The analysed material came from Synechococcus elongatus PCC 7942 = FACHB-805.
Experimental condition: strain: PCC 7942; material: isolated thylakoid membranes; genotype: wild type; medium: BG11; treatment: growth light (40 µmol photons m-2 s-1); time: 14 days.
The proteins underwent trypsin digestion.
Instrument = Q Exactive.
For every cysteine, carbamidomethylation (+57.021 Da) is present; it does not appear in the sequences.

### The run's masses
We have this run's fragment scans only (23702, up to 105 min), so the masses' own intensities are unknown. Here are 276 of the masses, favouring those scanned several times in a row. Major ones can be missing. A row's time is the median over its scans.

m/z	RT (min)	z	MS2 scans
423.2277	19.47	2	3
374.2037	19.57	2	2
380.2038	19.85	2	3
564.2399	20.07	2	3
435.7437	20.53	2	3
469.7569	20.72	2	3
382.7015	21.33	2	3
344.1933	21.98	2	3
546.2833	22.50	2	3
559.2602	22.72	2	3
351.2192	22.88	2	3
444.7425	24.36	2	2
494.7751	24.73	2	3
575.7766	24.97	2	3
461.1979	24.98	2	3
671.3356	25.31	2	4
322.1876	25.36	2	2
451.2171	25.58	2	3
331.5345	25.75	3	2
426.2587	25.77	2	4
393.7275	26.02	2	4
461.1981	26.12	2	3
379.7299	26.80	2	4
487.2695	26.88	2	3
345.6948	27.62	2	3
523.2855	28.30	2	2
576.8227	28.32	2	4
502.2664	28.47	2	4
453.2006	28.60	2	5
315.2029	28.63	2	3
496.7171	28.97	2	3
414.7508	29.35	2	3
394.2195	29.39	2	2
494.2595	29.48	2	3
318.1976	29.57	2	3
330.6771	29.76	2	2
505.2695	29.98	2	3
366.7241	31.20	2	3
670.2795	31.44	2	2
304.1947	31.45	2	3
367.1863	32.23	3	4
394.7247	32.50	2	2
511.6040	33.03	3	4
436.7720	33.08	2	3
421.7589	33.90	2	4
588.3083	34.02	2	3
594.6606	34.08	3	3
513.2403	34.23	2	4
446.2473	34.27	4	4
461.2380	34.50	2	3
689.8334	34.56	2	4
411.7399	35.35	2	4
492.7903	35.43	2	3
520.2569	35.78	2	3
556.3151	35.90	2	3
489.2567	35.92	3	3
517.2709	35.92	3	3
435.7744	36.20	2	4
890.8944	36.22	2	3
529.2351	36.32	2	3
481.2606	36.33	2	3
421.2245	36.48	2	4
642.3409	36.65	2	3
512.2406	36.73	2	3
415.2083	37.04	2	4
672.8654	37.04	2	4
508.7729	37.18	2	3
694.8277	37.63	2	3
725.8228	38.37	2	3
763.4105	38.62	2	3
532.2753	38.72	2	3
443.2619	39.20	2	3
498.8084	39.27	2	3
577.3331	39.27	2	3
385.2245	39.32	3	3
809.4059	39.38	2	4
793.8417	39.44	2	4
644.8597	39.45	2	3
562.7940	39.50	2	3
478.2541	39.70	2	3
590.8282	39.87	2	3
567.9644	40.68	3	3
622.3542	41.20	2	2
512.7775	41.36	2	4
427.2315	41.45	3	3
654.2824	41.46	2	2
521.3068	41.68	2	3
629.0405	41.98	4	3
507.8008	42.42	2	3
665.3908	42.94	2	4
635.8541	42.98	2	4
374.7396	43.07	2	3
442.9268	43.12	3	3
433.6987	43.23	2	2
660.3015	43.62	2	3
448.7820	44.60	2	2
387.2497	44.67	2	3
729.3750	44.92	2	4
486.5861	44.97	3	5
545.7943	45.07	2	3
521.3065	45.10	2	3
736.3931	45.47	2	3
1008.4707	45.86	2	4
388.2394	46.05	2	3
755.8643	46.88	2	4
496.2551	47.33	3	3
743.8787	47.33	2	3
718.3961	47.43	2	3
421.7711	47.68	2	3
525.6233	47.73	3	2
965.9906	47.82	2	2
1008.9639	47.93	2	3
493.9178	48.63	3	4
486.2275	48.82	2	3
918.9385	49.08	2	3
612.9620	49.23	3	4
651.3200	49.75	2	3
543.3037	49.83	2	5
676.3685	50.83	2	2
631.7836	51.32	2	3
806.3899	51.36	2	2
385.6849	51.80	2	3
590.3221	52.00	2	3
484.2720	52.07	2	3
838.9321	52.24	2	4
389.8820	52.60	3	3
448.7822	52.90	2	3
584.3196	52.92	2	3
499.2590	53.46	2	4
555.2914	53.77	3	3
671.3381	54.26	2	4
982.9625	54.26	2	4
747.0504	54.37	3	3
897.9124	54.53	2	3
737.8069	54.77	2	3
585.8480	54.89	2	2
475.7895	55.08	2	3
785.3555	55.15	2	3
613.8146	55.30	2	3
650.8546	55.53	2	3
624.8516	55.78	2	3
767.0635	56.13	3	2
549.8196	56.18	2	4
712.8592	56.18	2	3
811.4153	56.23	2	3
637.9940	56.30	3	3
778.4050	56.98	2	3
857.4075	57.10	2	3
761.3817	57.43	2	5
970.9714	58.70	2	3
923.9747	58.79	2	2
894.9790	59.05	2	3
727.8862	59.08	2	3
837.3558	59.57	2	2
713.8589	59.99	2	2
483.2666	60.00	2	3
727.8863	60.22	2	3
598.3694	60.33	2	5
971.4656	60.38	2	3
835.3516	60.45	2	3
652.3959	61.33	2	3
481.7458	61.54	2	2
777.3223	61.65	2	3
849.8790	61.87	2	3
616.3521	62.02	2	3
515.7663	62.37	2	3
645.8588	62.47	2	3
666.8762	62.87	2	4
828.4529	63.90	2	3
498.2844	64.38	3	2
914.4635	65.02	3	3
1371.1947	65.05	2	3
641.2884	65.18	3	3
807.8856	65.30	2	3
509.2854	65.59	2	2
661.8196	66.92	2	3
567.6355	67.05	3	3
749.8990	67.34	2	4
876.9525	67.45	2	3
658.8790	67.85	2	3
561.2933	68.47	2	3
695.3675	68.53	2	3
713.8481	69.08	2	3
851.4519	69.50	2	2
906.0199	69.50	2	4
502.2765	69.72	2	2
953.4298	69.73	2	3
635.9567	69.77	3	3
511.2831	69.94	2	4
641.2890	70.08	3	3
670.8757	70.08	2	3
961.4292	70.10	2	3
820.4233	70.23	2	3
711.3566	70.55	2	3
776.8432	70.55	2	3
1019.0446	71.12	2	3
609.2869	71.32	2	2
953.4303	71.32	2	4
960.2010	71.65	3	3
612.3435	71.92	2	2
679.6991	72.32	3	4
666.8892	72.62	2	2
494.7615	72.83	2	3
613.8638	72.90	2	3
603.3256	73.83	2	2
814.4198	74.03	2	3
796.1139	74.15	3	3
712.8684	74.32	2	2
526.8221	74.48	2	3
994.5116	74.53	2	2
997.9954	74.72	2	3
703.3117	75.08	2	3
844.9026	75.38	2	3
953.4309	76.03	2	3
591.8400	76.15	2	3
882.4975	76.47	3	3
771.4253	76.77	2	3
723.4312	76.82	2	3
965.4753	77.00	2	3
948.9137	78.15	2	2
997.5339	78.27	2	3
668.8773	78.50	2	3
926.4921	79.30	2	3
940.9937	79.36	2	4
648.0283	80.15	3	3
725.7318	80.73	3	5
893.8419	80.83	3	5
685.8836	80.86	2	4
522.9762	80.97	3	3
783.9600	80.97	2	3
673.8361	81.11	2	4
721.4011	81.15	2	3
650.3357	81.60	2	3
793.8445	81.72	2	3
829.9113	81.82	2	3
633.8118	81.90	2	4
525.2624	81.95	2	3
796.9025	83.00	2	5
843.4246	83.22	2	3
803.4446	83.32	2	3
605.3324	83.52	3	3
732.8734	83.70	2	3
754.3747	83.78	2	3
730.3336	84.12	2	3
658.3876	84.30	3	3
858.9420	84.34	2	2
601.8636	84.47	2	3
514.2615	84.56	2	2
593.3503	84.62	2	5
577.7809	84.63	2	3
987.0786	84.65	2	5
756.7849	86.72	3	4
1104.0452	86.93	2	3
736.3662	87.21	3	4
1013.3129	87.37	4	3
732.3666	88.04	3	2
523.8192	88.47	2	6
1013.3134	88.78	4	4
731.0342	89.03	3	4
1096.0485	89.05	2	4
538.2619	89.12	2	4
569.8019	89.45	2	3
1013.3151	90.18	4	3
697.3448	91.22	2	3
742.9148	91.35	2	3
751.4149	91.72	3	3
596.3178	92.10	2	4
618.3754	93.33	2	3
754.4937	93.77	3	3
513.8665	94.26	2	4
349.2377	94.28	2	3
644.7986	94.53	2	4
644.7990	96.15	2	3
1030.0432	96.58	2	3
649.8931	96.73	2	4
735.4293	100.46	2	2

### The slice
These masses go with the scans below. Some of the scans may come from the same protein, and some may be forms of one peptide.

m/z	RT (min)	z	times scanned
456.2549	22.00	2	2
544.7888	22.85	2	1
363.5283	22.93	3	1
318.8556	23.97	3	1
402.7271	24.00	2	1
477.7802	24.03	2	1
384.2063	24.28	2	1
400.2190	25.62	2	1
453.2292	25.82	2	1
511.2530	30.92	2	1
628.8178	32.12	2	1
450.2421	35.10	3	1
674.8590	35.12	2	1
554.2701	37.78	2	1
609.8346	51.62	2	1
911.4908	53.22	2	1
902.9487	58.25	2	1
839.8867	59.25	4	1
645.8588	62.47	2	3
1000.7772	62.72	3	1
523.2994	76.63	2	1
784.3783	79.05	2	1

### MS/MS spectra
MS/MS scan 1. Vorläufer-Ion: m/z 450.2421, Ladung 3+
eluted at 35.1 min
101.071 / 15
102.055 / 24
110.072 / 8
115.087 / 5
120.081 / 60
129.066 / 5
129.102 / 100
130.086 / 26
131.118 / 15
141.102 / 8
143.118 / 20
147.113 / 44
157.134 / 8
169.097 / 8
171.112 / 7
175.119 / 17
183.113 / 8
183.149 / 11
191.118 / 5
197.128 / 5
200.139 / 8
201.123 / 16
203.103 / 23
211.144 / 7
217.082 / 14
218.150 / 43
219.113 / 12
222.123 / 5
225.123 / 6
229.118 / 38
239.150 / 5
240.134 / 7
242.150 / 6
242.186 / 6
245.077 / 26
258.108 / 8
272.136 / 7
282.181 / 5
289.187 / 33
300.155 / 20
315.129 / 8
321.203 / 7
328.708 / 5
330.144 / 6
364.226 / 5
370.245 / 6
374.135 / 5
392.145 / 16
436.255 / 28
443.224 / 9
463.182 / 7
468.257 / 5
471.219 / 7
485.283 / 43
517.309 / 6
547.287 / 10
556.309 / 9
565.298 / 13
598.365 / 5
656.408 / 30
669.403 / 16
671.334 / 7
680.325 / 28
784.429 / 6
ID: IKQEGLDEFAAK (confidence 99%)
Matched peaks: 129.102 = y1-H2O, 120.081 = immonium F, 147.113 = y1, 218.150 = y2, 289.187 = y3, 680.325 = y6, 436.255 = y4, 130.086 = y1-NH3, 102.055 = immonium E, 300.155 = internal EGL, 201.123 = y2-NH3, 392.145 = internal DEF, 101.071 = immonium Q, 565.298 = y5, 547.287 = y5-H2O, 556.309 = b5, 443.224 = internal KQEG, 315.129 = internal QEG, 200.139 = y2-H2O, 463.182 = internal DEFA, 370.245 = b3, 242.186 = b2, 374.135 = internal DEF-H2O

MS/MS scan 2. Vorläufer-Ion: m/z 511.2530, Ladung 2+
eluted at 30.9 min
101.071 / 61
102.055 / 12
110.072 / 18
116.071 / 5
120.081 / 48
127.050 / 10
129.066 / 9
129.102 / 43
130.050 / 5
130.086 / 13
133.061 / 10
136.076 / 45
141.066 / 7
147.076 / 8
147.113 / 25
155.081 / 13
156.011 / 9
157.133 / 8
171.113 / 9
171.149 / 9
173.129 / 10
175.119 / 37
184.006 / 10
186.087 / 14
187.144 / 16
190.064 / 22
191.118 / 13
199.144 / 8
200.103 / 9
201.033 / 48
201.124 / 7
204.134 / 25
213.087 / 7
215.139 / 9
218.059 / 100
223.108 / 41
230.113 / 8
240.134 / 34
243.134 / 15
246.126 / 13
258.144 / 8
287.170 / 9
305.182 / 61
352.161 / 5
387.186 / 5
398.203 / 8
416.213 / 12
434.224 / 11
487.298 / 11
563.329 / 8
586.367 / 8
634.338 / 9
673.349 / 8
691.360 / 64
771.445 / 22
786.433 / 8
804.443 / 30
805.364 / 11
ID: GCLGSLETGK (confidence 99%)
Matched peaks: 218.059 = b2, 691.360 = y7, 305.182 = y3, 129.102 = y1-H2O, 240.134 = internal LGS-H2O, 804.443 = y8, 204.134 = y2, 147.113 = y1, 190.064 = a2, 130.086 = y1-NH3, 102.055 = immonium E, 416.213 = y4-H2O, 434.224 = y4, 634.338 = y6, 287.170 = y3-H2O, 258.144 = internal LGS, 673.349 = y7-H2O, 786.433 = y8-H2O, 387.186 = internal GSLE

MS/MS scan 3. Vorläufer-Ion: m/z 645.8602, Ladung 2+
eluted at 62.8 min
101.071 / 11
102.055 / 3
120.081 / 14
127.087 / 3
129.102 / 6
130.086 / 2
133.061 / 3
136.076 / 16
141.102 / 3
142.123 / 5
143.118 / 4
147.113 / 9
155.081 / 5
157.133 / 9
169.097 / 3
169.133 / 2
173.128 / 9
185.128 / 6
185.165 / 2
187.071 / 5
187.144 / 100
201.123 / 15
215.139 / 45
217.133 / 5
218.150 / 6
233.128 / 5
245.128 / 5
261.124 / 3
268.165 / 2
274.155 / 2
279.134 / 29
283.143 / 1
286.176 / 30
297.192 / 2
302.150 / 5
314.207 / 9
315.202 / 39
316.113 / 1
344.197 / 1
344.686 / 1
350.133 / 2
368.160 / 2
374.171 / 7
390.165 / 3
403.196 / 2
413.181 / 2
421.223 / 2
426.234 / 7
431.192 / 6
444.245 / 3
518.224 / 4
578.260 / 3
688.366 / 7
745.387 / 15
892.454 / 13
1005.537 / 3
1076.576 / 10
ID: TIALFGPFEPAK (confidence 99%)
Matched peaks: 187.144 = a2, 215.139 = b2, 315.202 = y3, 286.176 = b3, 201.123 = y2-NH3, 745.387 = y7, 120.081 = immonium F, 892.454 = y8, 1076.576 = y10, 147.113 = y1, 157.133 = internal IA-CO, 426.234 = y4-H2O, 688.366 = y6, 374.171 = internal PFE, 185.128 = internal IA, 218.150 = y2, 129.102 = y1-H2O, 431.192 = internal GPFE, 217.133 = internal PF-CO, 155.081 = internal GP, 245.128 = internal PF, 302.150 = internal FGP, 169.097 = internal PA, 1005.537 = y9, 141.102 = internal PA-CO, 102.055 = immonium E, 444.245 = y4, 127.087 = internal GP-CO, 130.086 = y1-NH3, 297.192 = y3-H2O, 268.165 = b3-H2O, 344.686 = y6²⁺

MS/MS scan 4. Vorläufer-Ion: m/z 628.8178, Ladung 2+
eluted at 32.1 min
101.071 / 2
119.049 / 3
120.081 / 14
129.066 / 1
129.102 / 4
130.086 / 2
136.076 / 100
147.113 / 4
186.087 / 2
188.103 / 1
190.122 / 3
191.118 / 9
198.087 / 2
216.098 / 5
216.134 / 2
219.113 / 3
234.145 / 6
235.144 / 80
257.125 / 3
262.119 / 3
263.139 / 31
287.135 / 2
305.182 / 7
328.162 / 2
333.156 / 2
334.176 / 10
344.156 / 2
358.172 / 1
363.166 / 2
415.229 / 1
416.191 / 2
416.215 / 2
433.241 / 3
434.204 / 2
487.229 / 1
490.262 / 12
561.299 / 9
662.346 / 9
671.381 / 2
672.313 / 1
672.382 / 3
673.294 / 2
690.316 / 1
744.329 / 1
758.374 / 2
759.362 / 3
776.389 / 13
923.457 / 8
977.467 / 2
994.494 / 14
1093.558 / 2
ID: YVAFNTAGQASK (confidence 99%)
Matched peaks: 136.076 = immonium Y, 235.144 = a2, 263.139 = b2, 994.494 = y10, 120.081 = immonium F, 776.389 = y8, 490.262 = y5, 334.176 = b3, 191.118 = internal AF-CO, 561.299 = y6, 662.346 = y7, 923.457 = y9, 305.182 = y3, 234.145 = y2, 216.098 = internal NT, 147.113 = y1, 129.102 = y1-H2O, 262.119 = internal FN, 257.125 = internal AGQ, 433.241 = y4, 219.113 = internal AF, 759.362 = y8-NH3, 344.156 = internal NTAG, 333.156 = internal AFN, 977.467 = y10-NH3, 416.215 = y4-NH3, 287.135 = internal NTA, 1093.558 = y11, 130.086 = y1-NH3, 216.134 = y2-H2O, 186.087 = internal GQ, 198.087 = internal NT-H2O, 758.374 = y8-H2O, 328.162 = internal AGQA, 363.166 = internal FNT, 434.204 = internal AFNT, 101.071 = immonium Q, 358.172 = internal TAGQ, 415.229 = y4-H2O, 129.066 = internal AG, 188.103 = internal NT-CO

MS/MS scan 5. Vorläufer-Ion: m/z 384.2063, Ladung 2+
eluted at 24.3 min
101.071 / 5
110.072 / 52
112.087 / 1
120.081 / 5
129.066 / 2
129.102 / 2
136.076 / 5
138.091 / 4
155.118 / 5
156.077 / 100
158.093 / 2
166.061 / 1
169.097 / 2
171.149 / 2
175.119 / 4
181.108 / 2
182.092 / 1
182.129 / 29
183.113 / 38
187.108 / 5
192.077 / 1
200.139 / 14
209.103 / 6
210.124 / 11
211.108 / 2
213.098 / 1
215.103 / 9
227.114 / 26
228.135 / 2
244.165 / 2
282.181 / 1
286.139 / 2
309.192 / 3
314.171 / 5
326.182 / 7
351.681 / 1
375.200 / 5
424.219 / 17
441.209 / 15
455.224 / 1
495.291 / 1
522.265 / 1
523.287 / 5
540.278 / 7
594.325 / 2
ID: QVVDVAH (confidence 99%)
Matched peaks: 156.077 = y1, 110.072 = immonium H, 227.114 = y2, 424.219 = b4-H2O, 441.209 = y4, 200.139 = a2, 210.124 = b2-H2O, 215.103 = internal VD, 540.278 = y5, 326.182 = y3, 209.103 = y2-H2O, 523.287 = b5-H2O, 187.108 = internal VD-CO, 101.071 = a1, 314.171 = internal VVD, 375.200 = precursor-H2O²⁺, 309.192 = b3-H2O, 211.108 = b2-NH3, 594.325 = b6-H2O, 228.135 = b2, 286.139 = internal DVA, 522.265 = y5-H2O

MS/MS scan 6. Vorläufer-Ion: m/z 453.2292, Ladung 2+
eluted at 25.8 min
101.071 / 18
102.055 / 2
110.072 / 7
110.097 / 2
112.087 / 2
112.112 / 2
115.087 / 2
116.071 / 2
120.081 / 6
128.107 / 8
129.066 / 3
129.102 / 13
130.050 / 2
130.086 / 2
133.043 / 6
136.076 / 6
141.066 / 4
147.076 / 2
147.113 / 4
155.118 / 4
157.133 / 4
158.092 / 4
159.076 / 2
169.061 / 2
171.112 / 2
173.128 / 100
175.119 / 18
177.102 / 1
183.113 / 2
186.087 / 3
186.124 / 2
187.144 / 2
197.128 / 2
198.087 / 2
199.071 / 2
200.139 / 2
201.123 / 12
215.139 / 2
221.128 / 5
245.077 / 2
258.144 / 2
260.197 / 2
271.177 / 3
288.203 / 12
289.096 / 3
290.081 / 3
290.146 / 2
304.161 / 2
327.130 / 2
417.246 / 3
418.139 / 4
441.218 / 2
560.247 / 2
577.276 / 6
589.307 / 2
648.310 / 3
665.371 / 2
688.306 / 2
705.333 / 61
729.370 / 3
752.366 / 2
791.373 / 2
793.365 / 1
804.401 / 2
ID: TVGACELR (confidence 99%)
Matched peaks: 173.128 = a2, 705.333 = y6, 101.071 = internal GA-CO, 175.119 = y1, 201.123 = b2, 288.203 = y2, 133.043 = immonium C(cam), 577.276 = y4, 158.092 = y1-NH3, 418.139 = internal GACE, 648.310 = y5, 290.081 = internal CE, 289.096 = internal GAC, 271.177 = y2-NH3, 129.066 = internal GA, 417.246 = y3, 183.113 = b2-H2O, 560.247 = y4-NH3, 688.306 = y6-NH3, 112.087 = immonium R-NH3, 258.144 = b3, 102.055 = immonium E, 804.401 = y7

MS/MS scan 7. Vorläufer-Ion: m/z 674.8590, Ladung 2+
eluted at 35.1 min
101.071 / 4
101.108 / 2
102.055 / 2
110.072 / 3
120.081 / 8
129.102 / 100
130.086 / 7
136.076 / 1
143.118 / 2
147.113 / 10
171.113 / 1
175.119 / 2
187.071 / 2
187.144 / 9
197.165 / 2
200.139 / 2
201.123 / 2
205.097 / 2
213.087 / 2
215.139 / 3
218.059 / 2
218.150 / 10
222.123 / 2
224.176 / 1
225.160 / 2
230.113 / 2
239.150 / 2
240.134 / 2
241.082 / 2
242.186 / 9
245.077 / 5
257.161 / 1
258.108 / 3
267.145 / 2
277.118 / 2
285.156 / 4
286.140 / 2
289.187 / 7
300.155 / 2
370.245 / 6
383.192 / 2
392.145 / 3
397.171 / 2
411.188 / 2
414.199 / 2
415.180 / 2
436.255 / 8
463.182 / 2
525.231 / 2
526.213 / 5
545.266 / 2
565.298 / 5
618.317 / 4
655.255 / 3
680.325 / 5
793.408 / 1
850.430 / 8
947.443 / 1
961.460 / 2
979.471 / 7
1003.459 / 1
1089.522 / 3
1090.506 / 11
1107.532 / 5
Same neutral mass as scan 1, in a different charge state and at about the same time. Recurring here: scan 1's b2, b3, y1, y2, y3, y4, y5 and y6.
ID: IKQEGLDEFAAK (confidence 99%)
Matched peaks: 129.102 = y1-H2O, 1090.506 = y10-NH3, 147.113 = y1, 218.150 = y2, 242.186 = b2, 120.081 = immonium F, 850.430 = y8, 436.255 = y4, 979.471 = y9, 289.187 = y3, 130.086 = y1-NH3, 370.245 = b3, 565.298 = y5, 1107.532 = y10, 680.325 = y6, 618.317 = y11²⁺, 101.071 = immonium Q, 1089.522 = y10-H2O, 392.145 = internal DEF, 286.140 = internal GLD, 545.266 = y10-H2O²⁺, 300.155 = internal EGL, 961.460 = y9-H2O, 200.139 = y2-H2O, 201.123 = y2-NH3, 463.182 = internal DEFA, 101.108 = immonium K, 415.180 = internal EGLD, 225.160 = b2-NH3, 102.055 = immonium E, 793.408 = y7, 224.176 = b2-H2O

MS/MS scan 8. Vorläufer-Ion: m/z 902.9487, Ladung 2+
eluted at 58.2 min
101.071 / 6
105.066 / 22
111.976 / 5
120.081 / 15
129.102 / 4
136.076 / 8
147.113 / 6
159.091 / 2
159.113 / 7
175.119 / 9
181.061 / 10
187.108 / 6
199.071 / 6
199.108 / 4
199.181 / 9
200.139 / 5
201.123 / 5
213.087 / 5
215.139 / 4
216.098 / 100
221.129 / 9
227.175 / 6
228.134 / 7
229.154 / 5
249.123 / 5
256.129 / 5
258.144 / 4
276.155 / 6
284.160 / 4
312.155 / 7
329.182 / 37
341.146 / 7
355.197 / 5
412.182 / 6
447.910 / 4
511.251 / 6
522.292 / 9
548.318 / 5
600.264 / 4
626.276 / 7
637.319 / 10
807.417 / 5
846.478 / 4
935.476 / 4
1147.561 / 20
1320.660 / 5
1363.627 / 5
ID: SQLLTDPDQAVDFVEK (confidence 99%)
Matched peaks: 216.098 = b2, 329.182 = b3, 1147.561 = y10, 120.081 = immonium F, 637.319 = y5, 522.292 = y4, 199.181 = internal LL-CO, 341.146 = internal PDQ, 626.276 = internal PDQAVD, 312.155 = b3-NH3, 276.155 = y2, 147.113 = y1, 412.182 = internal PDQA, 227.175 = internal LL, 101.071 = immonium Q, 511.251 = internal PDQAV, 199.071 = b2-NH3, 1363.627 = y12, 213.087 = internal DP, 807.417 = y7, 935.476 = y8, 258.144 = y2-H2O, 129.102 = y1-H2O, 215.139 = internal LT

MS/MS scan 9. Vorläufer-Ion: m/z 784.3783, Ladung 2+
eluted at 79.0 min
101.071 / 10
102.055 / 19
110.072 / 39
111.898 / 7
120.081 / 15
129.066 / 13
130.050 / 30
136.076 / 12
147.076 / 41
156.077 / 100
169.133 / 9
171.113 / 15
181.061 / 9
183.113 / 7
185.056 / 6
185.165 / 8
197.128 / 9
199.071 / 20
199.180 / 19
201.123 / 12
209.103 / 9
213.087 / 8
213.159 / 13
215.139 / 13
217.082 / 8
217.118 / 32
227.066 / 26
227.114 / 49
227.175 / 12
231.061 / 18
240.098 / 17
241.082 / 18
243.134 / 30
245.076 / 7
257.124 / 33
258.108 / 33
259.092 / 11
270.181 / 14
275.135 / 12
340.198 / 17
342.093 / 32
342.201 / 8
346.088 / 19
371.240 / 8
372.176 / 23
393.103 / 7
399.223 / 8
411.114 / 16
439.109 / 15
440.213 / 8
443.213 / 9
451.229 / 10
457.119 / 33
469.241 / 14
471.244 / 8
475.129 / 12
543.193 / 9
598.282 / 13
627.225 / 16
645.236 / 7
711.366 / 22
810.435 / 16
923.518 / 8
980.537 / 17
ID: EDDDLGLVLEELAH (confidence 99%)
Matched peaks: 156.077 = y1, 227.114 = y2, 110.072 = immonium H, 457.119 = b4-H2O, 342.093 = b3-H2O, 243.134 = internal LE, 227.066 = b2-H2O, 372.176 = internal LEE, 711.366 = y6, 102.055 = a1, 346.088 = internal DDD, 241.082 = internal EE-H2O, 231.061 = internal DD, 980.537 = y9, 340.198 = y3, 627.225 = b6-H2O, 810.435 = y7, 171.113 = internal LG, 469.241 = y4, 270.181 = internal GLV, 598.282 = y5, 213.159 = internal LV, 215.139 = internal LE-CO, 475.129 = b4, 259.092 = internal EE, 451.229 = y4-H2O, 209.103 = y2-H2O, 443.213 = internal EELA, 399.223 = internal DLGL, 185.165 = internal LV-CO, 217.082 = a2, 471.244 = internal VLEE, 923.518 = y8, 342.201 = internal VLE, 645.236 = b6, 245.076 = b2

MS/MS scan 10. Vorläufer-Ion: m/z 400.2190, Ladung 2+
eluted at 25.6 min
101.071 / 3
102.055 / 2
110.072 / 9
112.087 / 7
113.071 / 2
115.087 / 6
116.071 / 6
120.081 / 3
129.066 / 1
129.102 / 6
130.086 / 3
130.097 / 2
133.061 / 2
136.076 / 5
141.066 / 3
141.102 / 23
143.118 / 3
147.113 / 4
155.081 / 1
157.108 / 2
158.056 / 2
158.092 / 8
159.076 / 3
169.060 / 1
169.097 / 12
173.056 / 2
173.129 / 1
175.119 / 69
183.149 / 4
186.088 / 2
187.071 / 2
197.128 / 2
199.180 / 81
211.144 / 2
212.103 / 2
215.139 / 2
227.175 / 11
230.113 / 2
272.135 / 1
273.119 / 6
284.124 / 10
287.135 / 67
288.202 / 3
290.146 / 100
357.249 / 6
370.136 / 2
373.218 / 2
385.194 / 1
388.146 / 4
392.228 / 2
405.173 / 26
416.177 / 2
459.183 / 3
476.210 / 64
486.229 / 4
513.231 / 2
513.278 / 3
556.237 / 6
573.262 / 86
ID: LLPADDR (confidence 99%)
Matched peaks: 290.146 = y2, 573.262 = y5, 199.180 = a2, 175.119 = y1, 287.135 = y5²⁺, 476.210 = y4, 405.173 = y3, 141.102 = internal PA-CO, 169.097 = internal PA, 227.175 = b2, 284.124 = internal PAD, 158.092 = y1-NH3, 112.087 = immonium R-NH3, 556.237 = y5-NH3, 273.119 = y2-NH3, 388.146 = y3-NH3, 183.149 = internal LP-CO, 159.076 = internal AD-CO, 459.183 = y4-NH3, 187.071 = internal AD, 157.108 = y1-H2O, 211.144 = internal LP, 272.135 = y2-H2O

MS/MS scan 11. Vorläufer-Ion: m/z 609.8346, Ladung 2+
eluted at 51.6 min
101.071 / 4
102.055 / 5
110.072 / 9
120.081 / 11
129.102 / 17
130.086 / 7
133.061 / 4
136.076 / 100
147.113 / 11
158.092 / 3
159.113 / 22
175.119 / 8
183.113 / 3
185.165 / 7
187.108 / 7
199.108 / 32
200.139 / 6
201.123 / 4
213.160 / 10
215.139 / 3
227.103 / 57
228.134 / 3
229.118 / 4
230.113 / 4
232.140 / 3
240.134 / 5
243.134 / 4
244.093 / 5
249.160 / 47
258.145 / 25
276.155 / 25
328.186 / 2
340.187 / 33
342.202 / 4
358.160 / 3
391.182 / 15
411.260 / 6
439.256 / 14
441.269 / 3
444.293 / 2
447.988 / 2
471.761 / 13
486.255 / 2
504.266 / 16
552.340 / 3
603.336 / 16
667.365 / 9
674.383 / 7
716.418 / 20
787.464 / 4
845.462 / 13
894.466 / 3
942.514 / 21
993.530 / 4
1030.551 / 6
ID: LYPEIVLDEK (confidence 99%)
Matched peaks: 136.076 = immonium Y, 227.103 = internal PE, 249.160 = a2, 340.187 = internal PEI, 199.108 = internal PE-CO, 258.145 = y2-H2O, 276.155 = y2, 942.514 = y8, 716.418 = y6, 129.102 = y1-H2O, 504.266 = y4, 603.336 = y5, 391.182 = y3, 439.256 = internal PEIV, 471.761 = y8²⁺, 845.462 = y7, 147.113 = y1, 213.160 = internal IV, 667.365 = internal PEIVLD, 130.086 = y1-NH3, 185.165 = internal IV-CO, 102.055 = immonium E, 229.118 = internal LD, 243.134 = internal EI, 342.202 = internal EIV, 201.123 = internal LD-CO, 441.269 = internal IVLD, 215.139 = internal EI-CO, 552.340 = internal PEIVL, 358.160 = internal LDE, 486.255 = y4-H2O, 328.186 = internal VLD

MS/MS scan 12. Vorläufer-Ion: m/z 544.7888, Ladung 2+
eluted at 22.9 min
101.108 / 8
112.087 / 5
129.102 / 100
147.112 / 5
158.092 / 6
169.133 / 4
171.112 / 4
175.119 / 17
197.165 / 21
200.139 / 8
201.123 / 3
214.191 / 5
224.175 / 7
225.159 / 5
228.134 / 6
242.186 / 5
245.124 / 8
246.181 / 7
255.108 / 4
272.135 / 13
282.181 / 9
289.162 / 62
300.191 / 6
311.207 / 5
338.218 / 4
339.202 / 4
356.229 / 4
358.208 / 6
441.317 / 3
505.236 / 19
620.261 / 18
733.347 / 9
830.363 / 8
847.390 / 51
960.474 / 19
ID: KINIDTDNR (confidence 99%)
Matched peaks: 289.162 = y2, 847.390 = y7, 960.474 = y8, 505.236 = y4, 620.261 = y5, 175.119 = y1, 272.135 = y2-NH3, 733.347 = y6, 200.139 = internal IN-CO, 101.108 = a1, 830.363 = y7-NH3, 224.175 = b2-H2O, 158.092 = y1-NH3, 228.134 = internal IN, 242.186 = b2, 214.191 = a2, 225.159 = b2-NH3, 112.087 = immonium R-NH3, 339.202 = b3-NH3, 356.229 = b3, 338.218 = b3-H2O

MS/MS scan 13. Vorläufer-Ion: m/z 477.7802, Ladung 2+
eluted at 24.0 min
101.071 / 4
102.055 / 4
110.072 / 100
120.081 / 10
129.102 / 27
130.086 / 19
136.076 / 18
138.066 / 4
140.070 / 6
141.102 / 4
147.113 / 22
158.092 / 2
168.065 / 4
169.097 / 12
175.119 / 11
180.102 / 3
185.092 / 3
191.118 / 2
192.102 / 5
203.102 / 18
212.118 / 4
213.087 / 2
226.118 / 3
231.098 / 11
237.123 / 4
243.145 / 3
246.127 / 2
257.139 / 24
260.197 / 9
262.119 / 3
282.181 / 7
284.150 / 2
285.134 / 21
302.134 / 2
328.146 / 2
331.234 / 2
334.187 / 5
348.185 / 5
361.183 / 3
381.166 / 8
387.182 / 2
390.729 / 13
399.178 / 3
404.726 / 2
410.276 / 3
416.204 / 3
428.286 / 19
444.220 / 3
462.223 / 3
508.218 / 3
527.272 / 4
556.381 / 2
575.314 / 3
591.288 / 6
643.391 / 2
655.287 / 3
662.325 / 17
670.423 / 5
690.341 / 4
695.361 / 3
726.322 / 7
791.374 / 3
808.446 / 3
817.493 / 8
ID: HFNKPAIK (confidence 99%)
Matched peaks: 110.072 = immonium H, 129.102 = y1-H2O, 257.139 = a2, 147.113 = y1, 285.134 = b2, 428.286 = y4, 130.086 = y1-NH3, 169.097 = internal PA, 120.081 = immonium F, 260.197 = y2, 381.166 = b3-H2O, 817.493 = y7, 282.181 = internal PAI, 348.185 = b6²⁺, 670.423 = y6, 527.272 = b4, 141.102 = internal PA-CO, 410.276 = y4-H2O, 399.178 = b3, 243.145 = internal NK, 808.446 = b7, 695.361 = b6, 262.119 = internal FN, 556.381 = y5, 331.234 = y3, 404.726 = b7²⁺
Probably mixed in: TEAFM(+15.99)ADR (2+, m/z 478.71): 175.119 = y1, 231.098 = b2, 302.134 = b3, 361.183 = y3, 508.218 = y4, 655.287 = y5, 726.322 = y6

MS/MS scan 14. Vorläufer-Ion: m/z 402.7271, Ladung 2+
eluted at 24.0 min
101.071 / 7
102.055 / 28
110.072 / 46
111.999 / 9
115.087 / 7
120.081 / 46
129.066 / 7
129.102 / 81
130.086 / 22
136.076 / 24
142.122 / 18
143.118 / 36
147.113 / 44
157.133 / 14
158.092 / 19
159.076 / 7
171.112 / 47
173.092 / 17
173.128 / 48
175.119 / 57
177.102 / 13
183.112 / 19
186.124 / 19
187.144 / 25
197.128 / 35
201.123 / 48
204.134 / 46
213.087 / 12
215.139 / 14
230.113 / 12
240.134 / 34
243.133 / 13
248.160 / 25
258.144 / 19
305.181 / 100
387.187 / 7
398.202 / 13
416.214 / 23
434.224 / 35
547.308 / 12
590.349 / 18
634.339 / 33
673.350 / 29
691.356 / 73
Relative to scan 2, this peptide measures about 217.05 Da lighter. Recurring here: that scan's y1, y2, y3, y4, y6 and y7.
ID: LGSLETGK (confidence 99%)
Matched peaks: 305.181 = y3, 129.102 = y1-H2O, 691.356 = y7, 201.123 = internal SL, 173.128 = internal SL-CO, 171.112 = b2, 204.134 = y2, 147.113 = y1, 143.118 = a2, 434.224 = y4, 240.134 = b3-H2O, 634.339 = y6, 673.350 = y7-H2O, 102.055 = immonium E, 416.214 = y4-H2O, 130.086 = y1-NH3, 183.112 = internal SL-H2O, 258.144 = b3, 186.124 = y2-H2O, 215.139 = internal LE-CO, 243.133 = internal LE, 547.308 = y5, 387.187 = internal GSLE, 159.076 = internal TG

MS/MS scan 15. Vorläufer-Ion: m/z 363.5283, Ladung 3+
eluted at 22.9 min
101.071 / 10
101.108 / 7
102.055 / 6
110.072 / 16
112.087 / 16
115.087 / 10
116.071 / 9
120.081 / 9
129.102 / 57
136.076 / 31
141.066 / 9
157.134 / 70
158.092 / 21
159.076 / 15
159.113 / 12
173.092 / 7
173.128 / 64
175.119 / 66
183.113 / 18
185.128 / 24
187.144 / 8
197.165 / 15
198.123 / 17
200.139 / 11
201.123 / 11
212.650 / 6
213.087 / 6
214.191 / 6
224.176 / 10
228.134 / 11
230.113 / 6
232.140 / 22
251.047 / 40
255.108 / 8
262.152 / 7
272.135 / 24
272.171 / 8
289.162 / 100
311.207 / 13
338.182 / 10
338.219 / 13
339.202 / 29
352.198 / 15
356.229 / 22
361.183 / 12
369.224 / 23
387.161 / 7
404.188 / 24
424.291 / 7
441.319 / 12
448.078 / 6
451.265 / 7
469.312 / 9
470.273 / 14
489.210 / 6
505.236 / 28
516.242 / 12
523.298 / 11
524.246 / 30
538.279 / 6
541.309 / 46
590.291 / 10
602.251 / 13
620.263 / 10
Same neutral mass as scan 12, at another charge and at about the same time. The peaks in common include that scan's b3, y1, y2, y4 and y5.
ID: KINIDTDNR (confidence 99%)
Matched peaks: 289.162 = y2, 175.119 = y1, 339.202 = b3-NH3, 505.236 = y4, 404.188 = y3, 272.135 = y2-NH3, 356.229 = b3, 158.092 = y1-NH3, 112.087 = immonium R-NH3, 602.251 = y5-H2O, 338.219 = b3-H2O, 441.319 = a4, 224.176 = b2-H2O, 620.263 = y5, 469.312 = b4, 101.108 = a1, 387.161 = y3-NH3, 214.191 = a2

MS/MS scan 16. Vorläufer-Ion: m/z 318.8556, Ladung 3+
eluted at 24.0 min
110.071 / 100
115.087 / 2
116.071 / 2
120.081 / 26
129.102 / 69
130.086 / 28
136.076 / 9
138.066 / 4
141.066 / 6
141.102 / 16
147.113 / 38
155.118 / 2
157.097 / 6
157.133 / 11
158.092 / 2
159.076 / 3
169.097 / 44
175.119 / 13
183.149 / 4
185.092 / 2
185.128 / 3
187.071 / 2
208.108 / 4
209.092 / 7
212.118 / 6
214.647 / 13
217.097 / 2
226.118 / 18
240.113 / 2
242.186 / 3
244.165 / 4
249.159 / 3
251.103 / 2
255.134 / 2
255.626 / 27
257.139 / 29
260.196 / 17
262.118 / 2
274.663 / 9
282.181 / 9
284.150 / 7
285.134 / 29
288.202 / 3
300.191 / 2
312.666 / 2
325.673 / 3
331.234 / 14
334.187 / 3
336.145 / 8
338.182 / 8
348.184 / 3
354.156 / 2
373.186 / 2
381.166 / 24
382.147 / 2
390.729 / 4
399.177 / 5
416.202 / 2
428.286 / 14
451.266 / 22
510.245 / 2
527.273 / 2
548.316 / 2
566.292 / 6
The same neutral mass as scan 13, at another charge and at about the same time. The peaks in common include that scan's b2, b3, b4, b6²⁺, y1, y2, y3 and y4.
ID: HFNKPAIK (confidence 99%)
Matched peaks: 110.071 = immonium H, 129.102 = y1-H2O, 169.097 = internal PA, 147.113 = y1, 285.134 = b2, 257.139 = a2, 130.086 = y1-NH3, 255.626 = b4-NH3²⁺, 120.081 = immonium F, 381.166 = b3-H2O, 260.196 = y2, 141.102 = internal PA-CO, 428.286 = y4, 331.234 = y3, 214.647 = y4²⁺, 157.133 = internal AI-CO, 282.181 = internal PAI, 399.177 = b3, 242.186 = y2-H2O, 185.128 = internal AI, 348.184 = b6²⁺, 527.273 = b4, 262.118 = internal FN, 255.134 = b4-H2O²⁺, 382.147 = b3-NH3, 510.245 = b4-NH3, 312.666 = b5²⁺

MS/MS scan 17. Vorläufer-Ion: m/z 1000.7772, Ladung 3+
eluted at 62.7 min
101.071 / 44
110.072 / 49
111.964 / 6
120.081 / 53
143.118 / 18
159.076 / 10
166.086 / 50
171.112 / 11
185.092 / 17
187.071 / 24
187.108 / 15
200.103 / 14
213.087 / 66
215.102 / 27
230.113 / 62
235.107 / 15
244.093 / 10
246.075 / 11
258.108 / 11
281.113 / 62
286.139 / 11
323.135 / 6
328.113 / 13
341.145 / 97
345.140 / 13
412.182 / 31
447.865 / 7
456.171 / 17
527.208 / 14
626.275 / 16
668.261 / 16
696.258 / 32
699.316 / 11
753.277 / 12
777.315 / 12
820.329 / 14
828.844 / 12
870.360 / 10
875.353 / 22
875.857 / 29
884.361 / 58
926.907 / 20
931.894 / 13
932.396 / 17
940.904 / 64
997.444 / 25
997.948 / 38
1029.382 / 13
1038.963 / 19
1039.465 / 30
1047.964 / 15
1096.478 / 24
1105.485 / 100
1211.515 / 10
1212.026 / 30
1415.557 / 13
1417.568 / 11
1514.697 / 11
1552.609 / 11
ID: GEAEDGHGFEGTLDHSQLLTDPDQAVDF (confidence 99%)
Matched peaks: 1105.485 = b21²⁺, 341.145 = internal PDQ, 213.087 = internal DP, 940.904 = b18²⁺, 281.113 = y2, 230.113 = a3, 884.361 = b17²⁺, 120.081 = immonium F, 166.086 = y1, 110.072 = immonium H, 101.071 = immonium Q, 997.948 = b19²⁺ M+1, 696.258 = b7, 412.182 = internal PDQA, 1039.465 = b20-NH3²⁺, 1212.026 = b23²⁺ M+1, 875.857 = b17-NH3²⁺, 215.102 = internal VD, 997.444 = b19²⁺, 1096.478 = b21-H2O²⁺, 187.071 = b2, 875.353 = b17-H2O²⁺, 1038.963 = b20-H2O²⁺, 143.118 = internal AV-CO, 456.171 = internal DPDQ, 185.092 = internal DP-CO, 932.396 = b18-NH3²⁺, 668.261 = a7, 626.275 = internal PDQAVD, 1047.964 = b20²⁺, 187.108 = internal VD-CO, 820.329 = b16²⁺, 200.103 = internal QA, 328.113 = internal DPD, 1029.382 = b10, 1415.557 = b14, 931.894 = b18-H2O²⁺, 753.277 = b8, 286.139 = internal AVD, 258.108 = b3, 171.112 = internal AV, 1552.609 = b15, 1211.515 = b23²⁺, 159.076 = a2, 244.093 = internal DQ

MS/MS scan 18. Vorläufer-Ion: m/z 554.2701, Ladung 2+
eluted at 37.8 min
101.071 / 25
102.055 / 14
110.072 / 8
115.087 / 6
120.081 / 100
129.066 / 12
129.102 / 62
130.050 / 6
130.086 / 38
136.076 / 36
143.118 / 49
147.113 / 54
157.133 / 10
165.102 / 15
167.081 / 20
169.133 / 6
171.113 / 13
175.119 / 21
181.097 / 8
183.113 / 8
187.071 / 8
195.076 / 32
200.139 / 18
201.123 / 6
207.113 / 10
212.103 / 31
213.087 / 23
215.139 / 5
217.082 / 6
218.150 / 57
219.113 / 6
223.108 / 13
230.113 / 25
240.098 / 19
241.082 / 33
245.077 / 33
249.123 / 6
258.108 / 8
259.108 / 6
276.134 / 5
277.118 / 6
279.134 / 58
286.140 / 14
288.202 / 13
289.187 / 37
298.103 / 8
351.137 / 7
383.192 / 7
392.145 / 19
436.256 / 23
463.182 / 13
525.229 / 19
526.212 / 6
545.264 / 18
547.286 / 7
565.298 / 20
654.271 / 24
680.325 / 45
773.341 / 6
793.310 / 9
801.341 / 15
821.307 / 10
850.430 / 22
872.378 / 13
Compared with scan 7, the neutral mass is about 241.18 Da lighter. Shared peaks include scan 7's y1, y2, y3, y4, y5, y6 and y8.
ID: QEGLDEFAAK (confidence 99%)
Matched peaks: 120.081 = immonium F, 129.102 = y1-H2O, 218.150 = y2, 147.113 = y1, 143.118 = internal GL-CO, 680.325 = y6, 130.086 = y1-NH3, 289.187 = y3, 241.082 = b2-NH3, 245.077 = internal DE, 101.071 = a1, 230.113 = a2, 654.271 = b6-H2O, 436.256 = y4, 850.430 = y8, 565.298 = y5, 240.098 = b2-H2O, 392.145 = internal DEF, 525.229 = b5-H2O, 200.139 = y2-H2O, 545.264 = precursor-H2O²⁺, 801.341 = b7-H2O, 286.140 = internal GLD, 102.055 = immonium E, 872.378 = b8-H2O, 463.182 = internal DEFA, 171.113 = internal GL, 258.108 = b2, 187.071 = internal EG, 298.103 = b3-NH3, 547.286 = y5-H2O, 249.123 = internal EF-CO, 217.082 = internal DE-CO, 259.108 = internal EF-H2O, 201.123 = y2-NH3, 277.118 = internal EF, 219.113 = internal FA, 526.212 = b5-NH3

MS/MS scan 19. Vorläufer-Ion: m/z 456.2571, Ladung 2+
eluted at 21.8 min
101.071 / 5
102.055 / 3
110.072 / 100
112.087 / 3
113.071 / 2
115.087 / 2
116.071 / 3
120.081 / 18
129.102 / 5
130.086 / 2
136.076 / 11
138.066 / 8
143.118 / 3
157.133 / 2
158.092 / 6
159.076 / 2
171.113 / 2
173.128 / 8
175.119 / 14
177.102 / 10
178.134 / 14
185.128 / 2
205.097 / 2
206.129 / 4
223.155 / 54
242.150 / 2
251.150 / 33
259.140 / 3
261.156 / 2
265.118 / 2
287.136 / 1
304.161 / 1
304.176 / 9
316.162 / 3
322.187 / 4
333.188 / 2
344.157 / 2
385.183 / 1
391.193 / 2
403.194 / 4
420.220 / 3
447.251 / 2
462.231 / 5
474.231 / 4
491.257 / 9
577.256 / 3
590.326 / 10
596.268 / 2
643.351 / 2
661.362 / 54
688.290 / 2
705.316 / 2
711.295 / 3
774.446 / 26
ID: HLAVASGTR (confidence 99%)
Matched peaks: 110.072 = immonium H, 661.362 = y7, 223.155 = a2, 251.150 = b2, 774.446 = y8, 175.119 = y1, 590.326 = y6, 491.257 = y5, 304.176 = b3-H2O, 158.092 = y1-NH3, 403.194 = y4-NH3, 322.187 = b3, 474.231 = y5-NH3, 316.162 = y3-NH3, 143.118 = internal AV-CO, 420.220 = y4, 259.140 = y2-NH3, 112.087 = immonium R-NH3, 171.113 = internal AV, 159.076 = internal AS, 643.351 = y7-H2O, 242.150 = internal AVA, 157.133 = internal LA-CO, 185.128 = internal LA, 447.251 = precursor-H2O²⁺, 333.188 = y3

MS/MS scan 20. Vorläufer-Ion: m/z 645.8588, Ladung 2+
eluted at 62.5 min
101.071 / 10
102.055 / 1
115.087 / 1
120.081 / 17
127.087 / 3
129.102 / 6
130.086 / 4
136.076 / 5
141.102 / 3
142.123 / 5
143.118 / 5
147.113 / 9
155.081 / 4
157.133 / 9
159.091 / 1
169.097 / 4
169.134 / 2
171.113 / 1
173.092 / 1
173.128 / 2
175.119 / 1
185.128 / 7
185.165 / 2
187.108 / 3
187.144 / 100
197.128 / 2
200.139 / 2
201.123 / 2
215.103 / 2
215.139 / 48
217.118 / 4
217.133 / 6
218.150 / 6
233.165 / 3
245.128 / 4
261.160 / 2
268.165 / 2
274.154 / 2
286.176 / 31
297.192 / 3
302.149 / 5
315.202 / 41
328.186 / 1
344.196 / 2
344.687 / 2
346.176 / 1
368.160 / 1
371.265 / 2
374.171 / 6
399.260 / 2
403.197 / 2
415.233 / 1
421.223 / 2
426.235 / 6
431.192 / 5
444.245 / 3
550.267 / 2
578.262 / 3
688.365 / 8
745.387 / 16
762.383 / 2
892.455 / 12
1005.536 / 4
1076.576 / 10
The same precursor as scan 3 and at about the same time. The peaks in common include that scan's y3, y4, y6, y6²⁺, y7, y8, y9 and y10.
ID: TIALFGPFEPAK (confidence 99%)
Matched peaks: 187.144 = a2, 215.139 = b2, 315.202 = y3, 286.176 = b3, 120.081 = immonium F, 745.387 = y7, 892.455 = y8, 1076.576 = y10, 157.133 = internal IA-CO, 147.113 = y1, 688.365 = y6, 185.128 = internal IA, 426.235 = y4-H2O, 374.171 = internal PFE, 218.150 = y2, 129.102 = y1-H2O, 217.133 = internal PF-CO, 302.149 = internal FGP, 431.192 = internal GPFE, 155.081 = internal GP, 245.128 = internal PF, 169.097 = internal PA, 130.086 = y1-NH3, 1005.536 = y9, 297.192 = y3-H2O, 444.245 = y4, 141.102 = internal PA-CO, 233.165 = internal LF-CO, 127.087 = internal GP-CO, 344.687 = y6²⁺, 268.165 = b3-H2O, 371.265 = a4, 261.160 = internal LF, 200.139 = y2-H2O, 201.123 = y2-NH3, 197.128 = b2-H2O, 399.260 = b4, 415.233 = internal LFGP, 102.055 = immonium E

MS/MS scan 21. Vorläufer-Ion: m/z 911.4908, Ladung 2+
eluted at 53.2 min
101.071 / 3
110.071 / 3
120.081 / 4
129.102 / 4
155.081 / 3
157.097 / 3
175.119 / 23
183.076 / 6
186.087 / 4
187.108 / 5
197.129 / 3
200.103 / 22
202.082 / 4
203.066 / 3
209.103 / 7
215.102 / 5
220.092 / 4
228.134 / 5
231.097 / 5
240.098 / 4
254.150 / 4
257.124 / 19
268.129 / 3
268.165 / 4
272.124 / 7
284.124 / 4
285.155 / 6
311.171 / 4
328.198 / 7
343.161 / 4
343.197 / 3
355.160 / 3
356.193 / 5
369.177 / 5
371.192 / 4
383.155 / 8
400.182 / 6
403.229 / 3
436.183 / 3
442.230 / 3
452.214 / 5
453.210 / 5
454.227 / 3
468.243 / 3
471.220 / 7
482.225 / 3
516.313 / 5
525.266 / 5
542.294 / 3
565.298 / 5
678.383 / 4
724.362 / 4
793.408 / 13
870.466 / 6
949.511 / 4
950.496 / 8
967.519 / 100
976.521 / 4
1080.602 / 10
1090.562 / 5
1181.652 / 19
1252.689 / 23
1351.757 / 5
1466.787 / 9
ID: AQGVDVATIPPQEIIDR (confidence 99%)
Matched peaks: 967.519 = y8, 1252.689 = y11, 175.119 = y1, 200.103 = b2, 257.124 = b3, 1181.652 = y10, 1080.602 = y9, 1466.787 = y13, 950.496 = y8-NH3, 328.198 = a4, 471.220 = b5, 272.124 = internal GVD, 183.076 = b2-NH3, 870.466 = y7, 285.155 = internal QGV, 400.182 = internal QGVD, 1351.757 = y12, 187.108 = internal VD-CO, 516.313 = y4, 215.102 = internal VD, 452.214 = internal PPQE, 453.210 = b5-H2O, 356.193 = b4, 565.298 = internal PPQEI, 371.192 = internal QEI, 129.102 = internal GV-CO, 949.511 = y8-H2O, 724.362 = b8-H2O, 240.098 = b3-NH3, 678.383 = internal PPQEII, 186.087 = internal QG, 468.243 = internal PQEI, 101.071 = immonium Q, 157.097 = internal GV, 403.229 = y3, 355.160 = internal PQE

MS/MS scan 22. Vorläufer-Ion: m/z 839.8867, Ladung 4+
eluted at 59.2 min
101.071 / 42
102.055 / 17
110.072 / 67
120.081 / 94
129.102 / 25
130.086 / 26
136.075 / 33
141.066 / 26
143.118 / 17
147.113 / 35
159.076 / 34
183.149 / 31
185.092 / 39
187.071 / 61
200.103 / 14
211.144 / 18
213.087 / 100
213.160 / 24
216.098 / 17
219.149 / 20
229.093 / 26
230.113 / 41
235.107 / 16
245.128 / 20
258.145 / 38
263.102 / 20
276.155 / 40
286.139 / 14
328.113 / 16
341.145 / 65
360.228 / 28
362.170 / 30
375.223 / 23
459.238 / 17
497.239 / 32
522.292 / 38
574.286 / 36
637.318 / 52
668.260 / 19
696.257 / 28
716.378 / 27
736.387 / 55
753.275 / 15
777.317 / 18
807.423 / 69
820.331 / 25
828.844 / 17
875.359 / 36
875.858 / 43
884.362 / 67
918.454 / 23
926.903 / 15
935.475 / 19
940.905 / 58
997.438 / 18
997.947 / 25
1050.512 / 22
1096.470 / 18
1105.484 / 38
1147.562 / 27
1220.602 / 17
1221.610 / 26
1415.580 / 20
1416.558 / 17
Against scan 17, the neutral mass is about 356.21 Da heavier. Recurring here: that scan's b7, b8, b14, b16²⁺, b17²⁺, b18²⁺, b19²⁺ and b21²⁺. Moved by the same mass: that scan's y1 to 522.292 (y4 here), y2 to 637.318 (y5 here).
ID: GEAEDGHGFEGTLDHSQLLTDPDQAVDFVEK (confidence 99%)
Matched peaks: 213.087 = internal DP, 120.081 = immonium F, 807.423 = y7, 884.362 = b17²⁺, 110.072 = immonium H, 341.145 = internal PDQ, 187.071 = b2, 940.905 = b18²⁺, 736.387 = y6, 637.318 = y5, 875.858 = b17-NH3²⁺, 101.071 = immonium Q, 230.113 = a3, 276.155 = y2, 185.092 = internal DP-CO, 1105.484 = b21²⁺, 522.292 = y4, 258.145 = y2-H2O, 875.359 = b17-H2O²⁺, 574.286 = y10²⁺, 147.113 = y1, 159.076 = a2, 362.170 = internal VDF, 696.257 = b7, 1147.562 = y10, 130.086 = y1-NH3, 997.947 = b19²⁺ M+1, 820.331 = b16²⁺, 129.102 = y1-H2O, 375.223 = y3, 918.454 = y8-NH3, 1050.512 = y9, 1415.580 = b14, 263.102 = internal DF, 668.260 = a7, 935.475 = y8, 1096.470 = b21-H2O²⁺, 997.438 = b19²⁺, 216.098 = internal SQ, 102.055 = immonium E, 459.238 = y8-H2O²⁺, 328.113 = internal DPD, 235.107 = internal DF-CO, 753.275 = b8, 286.139 = internal AVD, 200.103 = internal QA

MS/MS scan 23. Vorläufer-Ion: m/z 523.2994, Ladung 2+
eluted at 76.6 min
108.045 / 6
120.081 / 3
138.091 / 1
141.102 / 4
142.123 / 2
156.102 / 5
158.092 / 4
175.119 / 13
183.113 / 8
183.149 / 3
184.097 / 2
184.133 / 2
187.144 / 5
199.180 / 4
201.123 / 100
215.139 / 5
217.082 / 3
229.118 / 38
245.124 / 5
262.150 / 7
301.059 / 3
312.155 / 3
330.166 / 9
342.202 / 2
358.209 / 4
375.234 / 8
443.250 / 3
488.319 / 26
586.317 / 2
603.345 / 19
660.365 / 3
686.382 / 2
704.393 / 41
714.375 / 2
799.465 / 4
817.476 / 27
ID: DLLTDLLSR (confidence 99%)
Matched peaks: 201.123 = a2, 704.393 = y6, 229.118 = b2, 817.476 = y7, 488.319 = y4, 603.345 = y5, 175.119 = y1, 330.166 = internal LTD, 375.234 = y3, 262.150 = y2, 245.124 = y2-NH3, 215.139 = internal LT, 187.144 = internal LT-CO, 158.092 = y1-NH3, 799.465 = y7-H2O, 358.209 = y3-NH3, 217.082 = internal TD, 443.250 = b4, 312.155 = internal LTD-H2O, 342.202 = b3, 686.382 = y6-H2O, 586.317 = y5-NH3

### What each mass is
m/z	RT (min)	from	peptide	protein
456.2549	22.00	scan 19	HLAVASGTR	Uncharacterized protein (Q31QF5)
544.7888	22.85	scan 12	KINIDTDNR	cbbA
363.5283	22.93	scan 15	KINIDTDNR	cbbA
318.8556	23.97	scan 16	HFNKPAIK	cbbA
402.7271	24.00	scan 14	LGSLETGK	cbbA
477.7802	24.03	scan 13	HFNKPAIK	cbbA
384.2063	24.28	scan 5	QVVDVAH	cbbA
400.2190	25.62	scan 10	LLPADDR	Uncharacterized protein (Q31QF5)
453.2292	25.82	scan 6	TVGACELR	Restriction endonuclease type IV Mrr domain-containing protein (Q31Q77)
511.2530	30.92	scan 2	GCLGSLETGK	cbbA
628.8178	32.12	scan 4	YVAFNTAGQASK	cbbA
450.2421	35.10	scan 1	IKQEGLDEFAAK	cbbA
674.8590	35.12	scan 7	IKQEGLDEFAAK	cbbA
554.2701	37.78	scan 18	QEGLDEFAAK	cbbA
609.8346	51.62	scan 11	LYPEIVLDEK	Restriction endonuclease type IV Mrr domain-containing protein (Q31Q77)
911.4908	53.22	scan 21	AQGVDVATIPPQEIIDR	Uncharacterized protein (Q31QF5)
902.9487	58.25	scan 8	SQLLTDPDQAVDFVEK	cbbA
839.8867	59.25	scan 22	GEAEDGHGFEGTLDHSQLLTDPDQAVDFVEK	cbbA
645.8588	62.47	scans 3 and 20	TIALFGPFEPAK	Uncharacterized protein (Q31QF5)
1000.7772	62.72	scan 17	GEAEDGHGFEGTLDHSQLLTDPDQAVDF	cbbA
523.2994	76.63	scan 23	DLLTDLLSR	Restriction endonuclease type IV Mrr domain-containing protein (Q31Q77)
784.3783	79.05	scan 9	EDDDLGLVLEELAH	Restriction endonuclease type IV Mrr domain-containing protein (Q31Q77)

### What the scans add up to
- Scans 1, 2, 4, 5, 7, 8, 12, 13, 14, 15, 16, 17, 18 and 22: 11 peptides of Fructose-1,6-bisphosphate aldolase (cbbA, Q8VW88). These scans cover residues 127-133, 144-184, 273-281, 303-310 and 320-343 of its 357 residues.
- Scans 3, 10, 19, 20 and 21: 4 peptides of Uncharacterized protein (Synpcc7942_0682, Q31QF5). These scans cover residues 266-293 and 299-315 of its 319 residues.
- Scans 6, 9, 11 and 23: 4 peptides of Restriction endonuclease type IV Mrr domain-containing protein (Synpcc7942_0760, Q31Q77). These scans cover residues 17-26, 32-40, 46-59 and 112-119 of its 196 residues.